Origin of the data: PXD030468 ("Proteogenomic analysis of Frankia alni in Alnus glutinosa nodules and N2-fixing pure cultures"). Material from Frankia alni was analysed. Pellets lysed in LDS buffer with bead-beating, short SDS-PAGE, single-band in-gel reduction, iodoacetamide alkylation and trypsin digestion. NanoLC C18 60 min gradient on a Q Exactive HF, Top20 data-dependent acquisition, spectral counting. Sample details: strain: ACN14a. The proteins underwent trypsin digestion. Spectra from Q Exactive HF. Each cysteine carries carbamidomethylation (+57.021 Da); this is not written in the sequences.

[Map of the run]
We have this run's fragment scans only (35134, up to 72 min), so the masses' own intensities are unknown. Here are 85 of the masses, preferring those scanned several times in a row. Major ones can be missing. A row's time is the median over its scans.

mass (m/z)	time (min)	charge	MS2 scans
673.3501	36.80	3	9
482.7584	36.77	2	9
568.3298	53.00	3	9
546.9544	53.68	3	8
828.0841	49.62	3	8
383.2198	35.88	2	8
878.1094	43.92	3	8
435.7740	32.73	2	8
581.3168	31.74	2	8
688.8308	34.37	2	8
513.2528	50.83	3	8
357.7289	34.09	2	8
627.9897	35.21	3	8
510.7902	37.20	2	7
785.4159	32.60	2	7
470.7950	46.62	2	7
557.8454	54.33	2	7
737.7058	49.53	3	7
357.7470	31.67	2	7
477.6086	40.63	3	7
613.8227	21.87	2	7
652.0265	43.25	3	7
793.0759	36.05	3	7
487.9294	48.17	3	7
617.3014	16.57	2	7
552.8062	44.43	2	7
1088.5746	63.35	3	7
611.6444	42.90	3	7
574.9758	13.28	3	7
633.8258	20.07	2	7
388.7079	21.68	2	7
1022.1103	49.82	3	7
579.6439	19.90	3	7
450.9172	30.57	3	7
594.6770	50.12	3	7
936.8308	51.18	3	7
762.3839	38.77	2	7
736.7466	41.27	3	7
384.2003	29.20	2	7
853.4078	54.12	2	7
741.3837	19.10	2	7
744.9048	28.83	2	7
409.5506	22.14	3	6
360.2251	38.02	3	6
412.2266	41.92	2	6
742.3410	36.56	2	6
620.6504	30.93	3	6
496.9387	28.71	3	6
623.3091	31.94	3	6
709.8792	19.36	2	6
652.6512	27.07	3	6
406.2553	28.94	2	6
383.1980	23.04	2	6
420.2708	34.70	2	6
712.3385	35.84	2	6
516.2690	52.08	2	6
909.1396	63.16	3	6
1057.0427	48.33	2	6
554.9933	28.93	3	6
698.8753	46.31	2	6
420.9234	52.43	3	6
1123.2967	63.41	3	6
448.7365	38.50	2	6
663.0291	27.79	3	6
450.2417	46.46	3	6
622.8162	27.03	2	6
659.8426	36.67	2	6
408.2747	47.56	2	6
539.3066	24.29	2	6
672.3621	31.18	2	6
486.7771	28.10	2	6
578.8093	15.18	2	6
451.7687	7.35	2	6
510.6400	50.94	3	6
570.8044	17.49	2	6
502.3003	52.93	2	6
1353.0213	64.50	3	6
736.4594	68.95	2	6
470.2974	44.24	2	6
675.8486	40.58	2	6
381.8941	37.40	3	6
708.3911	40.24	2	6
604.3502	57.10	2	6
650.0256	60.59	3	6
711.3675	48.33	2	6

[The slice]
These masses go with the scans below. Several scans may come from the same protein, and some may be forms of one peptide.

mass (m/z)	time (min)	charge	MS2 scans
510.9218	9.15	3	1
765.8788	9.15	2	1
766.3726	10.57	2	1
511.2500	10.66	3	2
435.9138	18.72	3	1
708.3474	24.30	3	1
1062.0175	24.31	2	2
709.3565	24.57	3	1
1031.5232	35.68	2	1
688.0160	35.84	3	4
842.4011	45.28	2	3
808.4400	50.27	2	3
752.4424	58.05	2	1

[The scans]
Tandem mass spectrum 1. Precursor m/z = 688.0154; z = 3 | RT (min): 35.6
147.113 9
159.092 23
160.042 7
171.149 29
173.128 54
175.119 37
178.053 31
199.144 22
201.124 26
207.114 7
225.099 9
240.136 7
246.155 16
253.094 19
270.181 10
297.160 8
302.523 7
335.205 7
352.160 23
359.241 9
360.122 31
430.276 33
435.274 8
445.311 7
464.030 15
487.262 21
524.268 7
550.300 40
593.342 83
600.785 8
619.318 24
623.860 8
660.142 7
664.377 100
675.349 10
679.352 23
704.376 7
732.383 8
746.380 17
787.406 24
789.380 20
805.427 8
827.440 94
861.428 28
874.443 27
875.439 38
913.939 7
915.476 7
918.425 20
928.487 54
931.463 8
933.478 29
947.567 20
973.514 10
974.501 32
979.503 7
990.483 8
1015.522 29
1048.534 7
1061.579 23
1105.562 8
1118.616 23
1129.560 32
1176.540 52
Interpreted peaks: y1 +R (175.12) | y2 +A (246.16) | y3 +L (359.24) | y4 +A (430.28) | y5 +Y (593.34) | y6 +A (664.38) | y7 +Y (827.44) | y8 +T (928.49) | y9 +S (1015.52) | y10 +N (1129.56) | b2 +VV (199.14) | b4 +VH (435.27) | b5 +D (550.30) | b7 +PG (704.38) | b8 +T (805.43) | b9 +Q (933.48) | b10(2+) +N (524.27) | b8-H2O (787.41) | b9-H2O (915.48) | a2 (171.15) | int. HD-CO (225.10) | int. HD (253.09) | int. VHD (352.16)
Peptide: VVVHDPGTQNSTYAYALAR - near certain, 99%

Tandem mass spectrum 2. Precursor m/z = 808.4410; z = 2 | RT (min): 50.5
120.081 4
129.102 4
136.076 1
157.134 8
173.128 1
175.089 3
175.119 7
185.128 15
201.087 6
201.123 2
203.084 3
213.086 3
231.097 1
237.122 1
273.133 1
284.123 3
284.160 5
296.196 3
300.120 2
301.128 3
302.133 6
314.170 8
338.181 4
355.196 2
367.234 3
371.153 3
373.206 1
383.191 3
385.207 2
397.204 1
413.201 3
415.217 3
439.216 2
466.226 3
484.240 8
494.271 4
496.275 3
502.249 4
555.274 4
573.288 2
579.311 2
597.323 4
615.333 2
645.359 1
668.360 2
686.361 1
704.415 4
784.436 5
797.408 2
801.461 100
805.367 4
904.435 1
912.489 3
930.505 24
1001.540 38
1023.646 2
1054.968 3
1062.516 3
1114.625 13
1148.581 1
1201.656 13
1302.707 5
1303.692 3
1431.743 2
Interpreted peaks: y1 +R (175.12) | y2 +Y (338.18) | y4 +GV (494.27) | y7 +PPI (801.46) | y8 +E (930.51) | y9 +A (1001.54) | y10 +L (1114.63) | y11 +S (1201.66) | y12 +T (1302.71) | y13 +E (1431.74) | b2 +LA (185.13) | b3 +E (314.17) | b4 +T (415.22) | b5 +S (502.25) | b6 +L (615.33) | y7-NH3 (784.44) | y8-H2O (912.49) | b4-H2O (397.20) | b5-H2O (484.24) | b6-H2O (597.32) | b7-H2O (668.36) | b8-H2O (797.41) | a2 (157.13) | int. SL-CO (173.13) | int. AE (201.09) | int. SL (201.12) | int. ET-H2O (213.09) | int. ET (231.10) | int. AET-H2O (284.12) | int. AET (302.13) | int. PIGV (367.23) | int. TSLA (373.21) | immonium Y (136.08)
Peptide: LAETSLAEPPIGVYR - near certain, 99%

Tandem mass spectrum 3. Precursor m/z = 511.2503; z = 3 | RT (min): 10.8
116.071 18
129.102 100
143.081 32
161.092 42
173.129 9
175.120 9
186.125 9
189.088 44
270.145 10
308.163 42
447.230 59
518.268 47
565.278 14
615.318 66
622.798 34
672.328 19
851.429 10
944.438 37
Interpreted peaks: y1 +R (175.12) | y5 (447.23) | y6 +A (518.27) | y7 +P (615.32) | y7(2+) (308.16) | y10 +AEE (944.44) | y12(2+) +GK (565.28) | y13(2+) +N(+0.98) (622.80) | y14(2+) +V (672.33) | b2 +ST (189.09) | b3-H2O (270.15) | a2 (161.09) | int. GK (186.13)
Peptide: STVN(+0.98)GKAEEPAGASGR - very likely, 90%

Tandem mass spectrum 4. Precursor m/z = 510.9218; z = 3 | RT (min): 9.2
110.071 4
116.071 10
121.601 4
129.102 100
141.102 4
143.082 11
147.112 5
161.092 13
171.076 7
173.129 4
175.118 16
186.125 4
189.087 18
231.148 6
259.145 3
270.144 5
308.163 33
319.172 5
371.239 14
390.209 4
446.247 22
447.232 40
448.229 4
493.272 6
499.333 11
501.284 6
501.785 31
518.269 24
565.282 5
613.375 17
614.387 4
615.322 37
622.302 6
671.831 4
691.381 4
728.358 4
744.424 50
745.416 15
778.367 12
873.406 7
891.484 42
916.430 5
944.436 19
Relative to scan 3, this peptide measures about 0.99 Da lighter. Shared peaks include that scan's b2, y1, y5, y6, y7, y7(2+), y10 and y12(2+). Moved by the same mass, divided by the ion's charge: that scan's y13(2+) to 622.30, y14(2+) to 671.83.
Interpreted peaks: y1 +R (175.12) | y3 +SG (319.17) | y4 +A (390.21) | y5 +G (447.23) | y6 +A (518.27) | y7 +P (615.32) | y7(2+) (308.16) | y9 +EE (873.41) | y10 +A (944.44) | y12(2+) +GK (565.28) | y13(2+) +N (622.30) | y14(2+) +V (671.83) | y14(3+) (448.23) | b2 +ST (189.09) | b9 (916.43) | b2-H2O (171.08) | b3-H2O (270.14) | a2 (161.09)
Peptide: STVNGKAEEPAGASGR - near certain, 99%

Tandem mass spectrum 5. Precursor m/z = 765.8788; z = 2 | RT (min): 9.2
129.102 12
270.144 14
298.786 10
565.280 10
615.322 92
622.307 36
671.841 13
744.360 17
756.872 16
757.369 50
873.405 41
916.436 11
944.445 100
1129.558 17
The same neutral mass as scan 4, at another charge and at about the same time. Recurring here: that scan's b9, y7, y9, y10, y12(2+), y13(2+) and y14(2+).
Interpreted peaks: y7 (615.32) | y8 +E (744.36) | y9 +E (873.41) | y10 +A (944.45) | y12 +GK (1129.56) | y12(2+) (565.28) | y13(2+) +N (622.31) | y14(2+) +V (671.84) | b9 (916.44) | b3-H2O (270.14) | precursor-H2O(2+) (756.87) | precursor-NH3(2+) (757.37)
Peptide: STVNGKAEEPAGASGR - very likely, 90%

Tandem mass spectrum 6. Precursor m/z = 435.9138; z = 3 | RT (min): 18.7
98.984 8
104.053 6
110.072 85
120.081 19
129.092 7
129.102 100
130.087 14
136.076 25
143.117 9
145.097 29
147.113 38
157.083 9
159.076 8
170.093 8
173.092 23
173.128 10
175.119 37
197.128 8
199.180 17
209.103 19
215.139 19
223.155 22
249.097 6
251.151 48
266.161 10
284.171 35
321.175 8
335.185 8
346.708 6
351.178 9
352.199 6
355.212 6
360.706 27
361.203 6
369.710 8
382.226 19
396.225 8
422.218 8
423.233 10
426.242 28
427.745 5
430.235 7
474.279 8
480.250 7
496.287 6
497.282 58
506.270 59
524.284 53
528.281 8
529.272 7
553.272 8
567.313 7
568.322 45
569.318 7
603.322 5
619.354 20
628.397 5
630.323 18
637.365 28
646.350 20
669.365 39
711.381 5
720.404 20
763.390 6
Interpreted peaks: y1 +K (147.11) | y2 +H (284.17) | y3 +A (355.21) | y4 +A (426.24) | y5 +A (497.28) | y6 +A (568.32) | y7 +T (669.37) | y7(2+) (335.19) | b2 +HL (251.15) | b3 +T (352.20) | b4 +A (423.23) | b5 +T (524.28) | b6 +L (637.37) | b7(2+) +T (369.71) | y1-H2O (129.10) | y1-NH3 (130.09) | y2-H2O (266.16) | y5-NH3 (480.25) | b5-H2O (506.27) | b6-H2O (619.35) | b7-H2O (720.40) | b7-H2O(2+) (360.71) | b8-H2O(2+) (396.23) | a2 (223.16) | a5 (496.29) | precursor-NH3(3+) (430.24) | int. TA-CO (145.10) | int. TA (173.09) | int. LT-H2O (197.13) | int. AH (209.10) | int. LT (215.14) | int. AAAH (351.18) | immonium H (110.07)
Peptide: HLTATLTAAAAHK - near certain, 99%

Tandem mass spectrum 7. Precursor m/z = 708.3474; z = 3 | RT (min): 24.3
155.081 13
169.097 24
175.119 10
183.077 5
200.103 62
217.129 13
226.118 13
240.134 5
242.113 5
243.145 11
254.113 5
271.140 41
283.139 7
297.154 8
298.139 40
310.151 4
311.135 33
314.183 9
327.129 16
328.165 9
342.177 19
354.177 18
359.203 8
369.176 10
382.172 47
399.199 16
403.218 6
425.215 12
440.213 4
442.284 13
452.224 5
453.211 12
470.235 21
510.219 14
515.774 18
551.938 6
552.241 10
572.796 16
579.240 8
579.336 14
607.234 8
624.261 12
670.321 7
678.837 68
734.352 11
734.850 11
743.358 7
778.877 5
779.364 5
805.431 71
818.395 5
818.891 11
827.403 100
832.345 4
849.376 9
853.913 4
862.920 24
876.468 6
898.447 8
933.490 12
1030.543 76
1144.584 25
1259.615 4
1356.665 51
Interpreted peaks: y1 +R (175.12) | y5 (579.34) | y7 +PE (805.43) | y7(2+) (403.22) | y8 +A (876.47) | y9 +G (933.49) | y10 +P (1030.54) | y10(2+) (515.77) | y11 +N (1144.58) | y11(2+) (572.80) | y12 +D (1259.62) | y13 +P (1356.67) | y13(2+) (678.84) | y14(2+) +E (743.36) | y15(2+) +A (778.88) | y16(2+) +P (827.40) | y17(2+) +A (862.92) | y18(2+) +A (898.45) | b3 +GAA (200.10) | b4 +Q (328.17) | b5 +A (399.20) | b6 +A (470.24) | y13-NH3(2+) (670.32) | y14-H2O(2+) (734.35) | y14-NH3(2+) (734.85) | y16-H2O(2+) (818.40) | y16-NH3(2+) (818.89) | y17-H2O(2+) (853.91) | b4-H2O (310.15) | b4-NH3 (311.14) | b5-NH3 (382.17) | b6-H2O (452.22) | b6-NH3 (453.21) | int. PG (155.08) | int. AP (169.10) | int. PGA (226.12) | int. AAP (240.13) | int. AAQ (271.14) | int. PAE (298.14) | int. PDN (327.13) | int. AAQA (342.18) | int. APAE (369.18) | int. PAEPD (510.22) | int. PDNPGA (552.24) | int. PAEPDN (624.26)
Peptide: GAAQAAPAEPDNPGAPEHGPIR - near certain, 99%

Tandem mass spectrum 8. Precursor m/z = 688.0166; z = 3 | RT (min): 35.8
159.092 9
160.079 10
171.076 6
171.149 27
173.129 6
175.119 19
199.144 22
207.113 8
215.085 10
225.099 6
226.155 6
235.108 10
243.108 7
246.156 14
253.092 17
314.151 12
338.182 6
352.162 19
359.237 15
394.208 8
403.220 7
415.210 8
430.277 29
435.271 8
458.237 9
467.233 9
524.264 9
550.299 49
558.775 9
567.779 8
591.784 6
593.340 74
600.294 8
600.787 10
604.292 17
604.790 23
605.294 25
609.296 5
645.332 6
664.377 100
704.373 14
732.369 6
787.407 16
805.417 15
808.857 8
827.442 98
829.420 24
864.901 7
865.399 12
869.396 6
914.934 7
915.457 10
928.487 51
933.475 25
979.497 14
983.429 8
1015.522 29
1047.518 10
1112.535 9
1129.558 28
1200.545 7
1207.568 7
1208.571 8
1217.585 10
The same precursor as scan 1 and at about the same time. Recurring here: that scan's y3, y4, y5, y6, y7, y8, y9 and y10.
Interpreted peaks: y1 +R (175.12) | y2 +A (246.16) | y3 +L (359.24) | y4 +A (430.28) | y5 +Y (593.34) | y6 +A (664.38) | y7 +Y (827.44) | y8 +T (928.49) | y9 +S (1015.52) | y10 +N (1129.56) | b2 +VV (199.14) | b4 +VH (435.27) | b5 +D (550.30) | b7 +PG (704.37) | b8 +T (805.42) | b9 +Q (933.48) | b10 +N (1047.52) | b10(2+) (524.26) | b11(2+) +S (567.78) | y10-NH3 (1112.54) | b8-H2O (787.41) | b8-H2O(2+) (394.21) | b9-H2O(2+) (458.24) | b11-H2O(2+) (558.78) | b12-H2O (1217.59) | b12-H2O(2+) (609.30) | a2 (171.15) | int. YA-CO (207.11) | int. HD-CO (225.10) | int. YA (235.11) | int. QN (243.11) | int. HD (253.09) | int. VHD (352.16)
Peptide: VVVHDPGTQNSTYAYALAR - near certain, 99%

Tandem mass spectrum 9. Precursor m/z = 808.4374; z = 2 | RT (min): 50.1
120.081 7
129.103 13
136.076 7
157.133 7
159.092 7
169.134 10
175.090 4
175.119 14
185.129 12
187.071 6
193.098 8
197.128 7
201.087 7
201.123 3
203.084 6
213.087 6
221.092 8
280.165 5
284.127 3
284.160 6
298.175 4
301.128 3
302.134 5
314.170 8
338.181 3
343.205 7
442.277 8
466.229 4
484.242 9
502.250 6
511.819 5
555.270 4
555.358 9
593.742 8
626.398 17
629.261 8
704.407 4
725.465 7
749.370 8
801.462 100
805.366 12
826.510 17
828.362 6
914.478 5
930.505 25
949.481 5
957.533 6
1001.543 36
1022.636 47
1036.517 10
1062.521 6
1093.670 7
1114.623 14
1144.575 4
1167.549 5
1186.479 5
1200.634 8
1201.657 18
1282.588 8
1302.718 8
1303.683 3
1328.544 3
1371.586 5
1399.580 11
Same precursor as scan 2 and at about the same time. The peaks in common include that scan's b5, y1, y2, y7, y8, y9, y10 and y11.
Interpreted peaks: y1 +R (175.12) | y2 +Y (338.18) | y6 (704.41) | y7 +P (801.46) | y8 +E (930.51) | y9 +A (1001.54) | y10 +L (1114.62) | y11 +S (1201.66) | b2 +LA (185.13) | b3 +E (314.17) | b5 +TS (502.25) | b5-H2O (484.24) | a2 (157.13) | int. AE (201.09) | int. SL (201.12) | int. AET (302.13) | immonium Y (136.08)
Peptide: LAETSLAEPPIGVYR - near certain, 99%

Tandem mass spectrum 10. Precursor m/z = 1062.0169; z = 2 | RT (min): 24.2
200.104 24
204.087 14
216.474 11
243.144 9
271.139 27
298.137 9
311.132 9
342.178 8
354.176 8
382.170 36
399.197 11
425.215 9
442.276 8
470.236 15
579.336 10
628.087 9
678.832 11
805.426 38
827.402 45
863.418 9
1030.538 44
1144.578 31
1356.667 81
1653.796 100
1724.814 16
The same neutral mass as scan 7, at another charge and at about the same time. Recurring here: scan 7's b6, y5, y7, y10, y11, y13, y13(2+) and y16(2+).
Interpreted peaks: y4 (442.28) | y5 +H (579.34) | y7 +PE (805.43) | y10 +PGA (1030.54) | y11 +N (1144.58) | y13 +PD (1356.67) | y13(2+) (678.83) | y16 +PAE (1653.80) | y16(2+) (827.40) | y17 +A (1724.81) | b3 +GAA (200.10) | b5 +QA (399.20) | b6 +A (470.24) | b4-NH3 (311.13) | b5-NH3 (382.17) | int. AAQ (271.14) | int. PAE (298.14) | int. AAQA (342.18)
Peptide: GAAQAAPAEPDNPGAPEHGPIR - very likely, 90%

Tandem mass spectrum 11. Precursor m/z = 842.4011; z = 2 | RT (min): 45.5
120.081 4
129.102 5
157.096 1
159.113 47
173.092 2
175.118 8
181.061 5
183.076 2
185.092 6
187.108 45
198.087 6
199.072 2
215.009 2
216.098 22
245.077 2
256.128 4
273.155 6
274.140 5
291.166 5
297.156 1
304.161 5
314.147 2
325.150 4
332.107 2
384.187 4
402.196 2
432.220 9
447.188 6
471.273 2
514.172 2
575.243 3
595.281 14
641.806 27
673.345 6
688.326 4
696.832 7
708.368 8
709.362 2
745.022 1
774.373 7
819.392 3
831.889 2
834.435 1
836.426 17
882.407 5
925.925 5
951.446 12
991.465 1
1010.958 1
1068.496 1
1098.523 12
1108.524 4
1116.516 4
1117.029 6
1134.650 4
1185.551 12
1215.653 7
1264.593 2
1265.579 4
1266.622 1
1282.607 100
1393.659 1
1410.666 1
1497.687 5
Interpreted peaks: y1 +R (175.12) | y2 +E (304.16) | y3 +Q (432.22) | y4 +Y (595.28) | y5 +L (708.37) | y6 +Q (836.43) | y7 +D (951.45) | y8 +F (1098.52) | y9 +S (1185.55) | y10 +P (1282.61) | y10(2+) (641.81) | y11 +Q (1410.67) | y12 +S (1497.69) | b2 +SV (187.11) | b3 +S (274.14) | b4 +Q (402.20) | y6-NH3 (819.39) | y10-H2O (1264.59) | y10-NH3 (1265.58) | y11-H2O(2+) (696.83) | b3-H2O (256.13) | b4-H2O (384.19) | a2 (159.11) | int. PS-CO (157.10) | int. PS (185.09) | int. SQ-H2O (198.09) | int. SQ (216.10) | int. PSFD (447.19) | int. PSFDQ (575.24) | int. PSFDQL (688.33) | immonium F (120.08)
Peptide: SVSQPSFDQLYQER - near certain, 99%

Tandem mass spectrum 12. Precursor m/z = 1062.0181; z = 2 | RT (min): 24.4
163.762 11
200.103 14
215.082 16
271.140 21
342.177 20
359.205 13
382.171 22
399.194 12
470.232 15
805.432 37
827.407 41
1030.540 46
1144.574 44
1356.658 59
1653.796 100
The same neutral mass as scan 7, at another charge and at about the same time. The peaks in common include that scan's b3, b5, b6, y7, y10, y11, y13 and y16(2+).
Interpreted peaks: y7 (805.43) | y10 +PGA (1030.54) | y11 +N (1144.57) | y13 +PD (1356.66) | y16 +PAE (1653.80) | y16(2+) (827.41) | b3 +GAA (200.10) | b5 +QA (399.19) | b6 +A (470.23) | b5-NH3 (382.17) | int. AAQ (271.14) | int. AAQA (342.18)
Peptide: GAAQAAPAEPDNPGAPEHGPIR - very likely, 90%

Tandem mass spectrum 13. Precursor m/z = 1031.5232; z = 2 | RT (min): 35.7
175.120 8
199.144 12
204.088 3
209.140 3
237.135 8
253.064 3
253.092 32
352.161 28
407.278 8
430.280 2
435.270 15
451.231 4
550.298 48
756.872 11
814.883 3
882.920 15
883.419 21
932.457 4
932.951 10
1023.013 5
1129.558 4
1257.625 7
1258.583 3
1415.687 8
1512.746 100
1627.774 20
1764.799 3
Same neutral mass as scan 8, in a different charge state and at about the same time. Recurring here: that scan's b2, b4, b5, y1, y4 and y10.
Interpreted peaks: y1 +R (175.12) | y4 +ALA (430.28) | y10 (1129.56) | y11 +Q (1257.63) | y13 +GT (1415.69) | y14 +P (1512.75) | y14(2+) (756.87) | y15 +D (1627.77) | y16 +H (1764.80) | y16(2+) (882.92) | y17(2+) +V (932.46) | b2 +VV (199.14) | b4 +VH (435.27) | b5 +D (550.30) | a4 (407.28) | precursor-NH3(2+) (1023.01) | int. VH-CO (209.14) | int. VH (237.14) | int. HD (253.09) | int. VHD (352.16) | int. VVHD (451.23) | y16(2+) M+1 (883.42)
Peptide: VVVHDPGTQNSTYAYALAR - near certain, 99%

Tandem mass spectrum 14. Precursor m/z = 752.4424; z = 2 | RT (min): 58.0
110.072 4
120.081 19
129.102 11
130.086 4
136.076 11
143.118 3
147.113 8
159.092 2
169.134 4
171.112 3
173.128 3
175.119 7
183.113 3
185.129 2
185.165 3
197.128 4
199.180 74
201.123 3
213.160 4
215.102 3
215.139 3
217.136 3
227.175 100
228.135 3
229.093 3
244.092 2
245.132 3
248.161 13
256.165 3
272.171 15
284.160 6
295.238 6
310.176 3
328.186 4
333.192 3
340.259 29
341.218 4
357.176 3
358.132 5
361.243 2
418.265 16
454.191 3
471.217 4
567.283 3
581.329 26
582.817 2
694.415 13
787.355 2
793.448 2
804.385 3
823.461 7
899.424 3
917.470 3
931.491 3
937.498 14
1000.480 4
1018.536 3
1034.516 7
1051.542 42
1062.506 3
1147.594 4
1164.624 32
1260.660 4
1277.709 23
Interpreted peaks: y1 +K (147.11) | y2 +T (248.16) | y3 +L (361.24) | y4 +G (418.27) | y5 +Y (581.33) | y6 +I (694.42) | y7 +E (823.46) | y8 +N (937.50) | y9 +N (1051.54) | y10 +L (1164.62) | y10(2+) (582.82) | y11 +L (1277.71) | b2 +IL (227.18) | b3 +L (340.26) | y1-H2O (129.10) | y1-NH3 (130.09) | y9-NH3 (1034.52) | y10-NH3 (1147.59) | b7-NH3 (793.45) | a2 (199.18) | int. GL-CO (143.12) | int. GL (171.11) | int. LT-H2O (197.13) | int. LT (215.14) | int. LN (228.14) | int. NN (229.09) | int. NE (244.09) | int. LLN (341.22) | int. NEI (357.18) | int. NNE (358.13) | int. LNNE (471.22) | immonium Y (136.08)
Peptide: ILLLNNEIYGLTK - near certain, 99%

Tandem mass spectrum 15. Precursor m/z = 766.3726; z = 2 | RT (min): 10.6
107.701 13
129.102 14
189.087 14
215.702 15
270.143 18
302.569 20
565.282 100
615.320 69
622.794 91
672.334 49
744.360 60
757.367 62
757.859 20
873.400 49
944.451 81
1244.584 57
The same neutral mass as scan 3, at another charge and at about the same time. Recurring here: scan 3's b2, y7, y10, y12(2+), y13(2+) and y14(2+).
Interpreted peaks: y7 (615.32) | y8 +E (744.36) | y9 +E (873.40) | y10 +A (944.45) | y12(2+) +GK (565.28) | y13 +N(+0.98) (1244.58) | y13(2+) (622.79) | y14(2+) +V (672.33) | b2 +ST (189.09) | b3-H2O (270.14) | precursor-H2O(2+) (757.37) | precursor-NH3(2+) (757.86)
Peptide: STVN(+0.98)GKAEEPAGASGR - very likely, 90%

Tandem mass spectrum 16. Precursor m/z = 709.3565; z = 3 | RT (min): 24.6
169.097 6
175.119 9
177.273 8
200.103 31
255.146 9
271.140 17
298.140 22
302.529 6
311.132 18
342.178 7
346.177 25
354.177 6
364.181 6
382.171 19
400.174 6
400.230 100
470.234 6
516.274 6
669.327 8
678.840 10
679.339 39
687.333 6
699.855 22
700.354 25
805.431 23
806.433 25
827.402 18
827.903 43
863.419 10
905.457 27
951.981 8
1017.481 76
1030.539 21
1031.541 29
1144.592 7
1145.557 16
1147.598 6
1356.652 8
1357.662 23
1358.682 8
Interpreted peaks: y1 +R (175.12) | y7 (805.43) | y10 +PGA (1030.54) | y11 +N (1144.59) | y13 +PD (1356.65) | y13(2+) (678.84) | y16(2+) +PAE (827.40) | b3 +GAA (200.10) | b6 +QAA (470.23) | y6-NH3(2+) (346.18) | b4-NH3 (311.13) | b5-NH3 (382.17) | int. AAQ (271.14) | int. PAE (298.14) | int. AAQA (342.18) | y13(2+) M+1 (679.34) | y7 M+1 (806.43) | y16(2+) M+1 (827.90) | y10 M+1 (1031.54) | y13 M+1 (1357.66)
Peptide: GAAQAAPAEPDNPGAPEHGPIR isolated at M+3 - likely, 70%; else GAAQAAPAEPDN(+0.98)PGAPEHGPIR isolated at M+2 - long shot, 20%
The extra dalton could be deamidation or an isotope peak.

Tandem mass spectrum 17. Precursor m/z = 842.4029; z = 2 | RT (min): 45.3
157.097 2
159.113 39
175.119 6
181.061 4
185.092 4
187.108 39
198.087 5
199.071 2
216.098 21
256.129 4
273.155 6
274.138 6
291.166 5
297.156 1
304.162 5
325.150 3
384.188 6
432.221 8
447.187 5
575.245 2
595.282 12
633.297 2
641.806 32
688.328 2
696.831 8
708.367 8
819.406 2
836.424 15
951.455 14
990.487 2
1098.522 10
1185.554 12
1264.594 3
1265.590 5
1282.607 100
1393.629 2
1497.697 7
Same precursor as scan 11 and at about the same time. Recurring here: that scan's y5, y6, y7, y8, y9, y10, y10(2+) and y12.
Interpreted peaks: y1 +R (175.12) | y2 +E (304.16) | y3 +Q (432.22) | y4 +Y (595.28) | y5 +L (708.37) | y6 +Q (836.42) | y7 +D (951.46) | y8 +F (1098.52) | y9 +S (1185.55) | y10 +P (1282.61) | y10(2+) (641.81) | y12 +SQ (1497.70) | b2 +SV (187.11) | b3 +S (274.14) | y6-NH3 (819.41) | y10-H2O (1264.59) | y10-NH3 (1265.59) | y10-NH3(2+) (633.30) | y11-NH3 (1393.63) | y11-H2O(2+) (696.83) | b3-H2O (256.13) | b4-H2O (384.19) | a2 (159.11) | int. PS-CO (157.10) | int. PS (185.09) | int. SQ-H2O (198.09) | int. SQ (216.10) | int. PSFD (447.19) | int. PSFDQ (575.25) | int. PSFDQL (688.33)
Peptide: SVSQPSFDQLYQER - near certain, 99%

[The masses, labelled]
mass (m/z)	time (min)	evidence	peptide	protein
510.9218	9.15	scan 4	STVNGKAEEPAGASGR	Ferredoxin oxidoreductase beta-subunit (Q0RAW9)
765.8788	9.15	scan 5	STVNGKAEEPAGASGR	Ferredoxin oxidoreductase beta-subunit (Q0RAW9)
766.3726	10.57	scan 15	STVN(+0.98)GKAEEPAGASGR	Ferredoxin oxidoreductase beta-subunit (Q0RAW9)
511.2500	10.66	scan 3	STVN(+0.98)GKAEEPAGASGR	Ferredoxin oxidoreductase beta-subunit (Q0RAW9)
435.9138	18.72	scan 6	HLTATLTAAAAHK	Ferredoxin oxidoreductase beta-subunit (Q0RAW9)
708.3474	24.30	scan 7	GAAQAAPAEPDNPGAPEHGPIR	Ferredoxin oxidoreductase beta-subunit (Q0RAW9)
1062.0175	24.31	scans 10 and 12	GAAQAAPAEPDNPGAPEHGPIR	Ferredoxin oxidoreductase beta-subunit (Q0RAW9)
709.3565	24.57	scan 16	GAAQAAPAEPDNPGAPEHGPIR isolated at M+3 (uncertain)	Ferredoxin oxidoreductase beta-subunit (Q0RAW9)
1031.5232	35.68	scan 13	VVVHDPGTQNSTYAYALAR	Ferredoxin oxidoreductase beta-subunit (Q0RAW9)
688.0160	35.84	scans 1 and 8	VVVHDPGTQNSTYAYALAR	Ferredoxin oxidoreductase beta-subunit (Q0RAW9)
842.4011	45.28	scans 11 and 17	SVSQPSFDQLYQER	Ferredoxin oxidoreductase beta-subunit (Q0RAW9)
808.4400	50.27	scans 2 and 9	LAETSLAEPPIGVYR	Ferredoxin oxidoreductase beta-subunit (Q0RAW9)
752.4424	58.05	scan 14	ILLLNNEIYGLTK	Ferredoxin oxidoreductase beta-subunit (Q0RAW9)

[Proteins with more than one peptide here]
- Scans 1, 2, 3, 4, 5, 6, 7, 8, 9, 10, 11, 12, 13, 14, 15, 16 and 17: 7 peptides of Ferredoxin oxidoreductase beta-subunit (FRAAL6798, Q0RAW9). These scans cover residues 2-17, 133-145, 194-206, 230-251 and 287-334 of its 360 residues.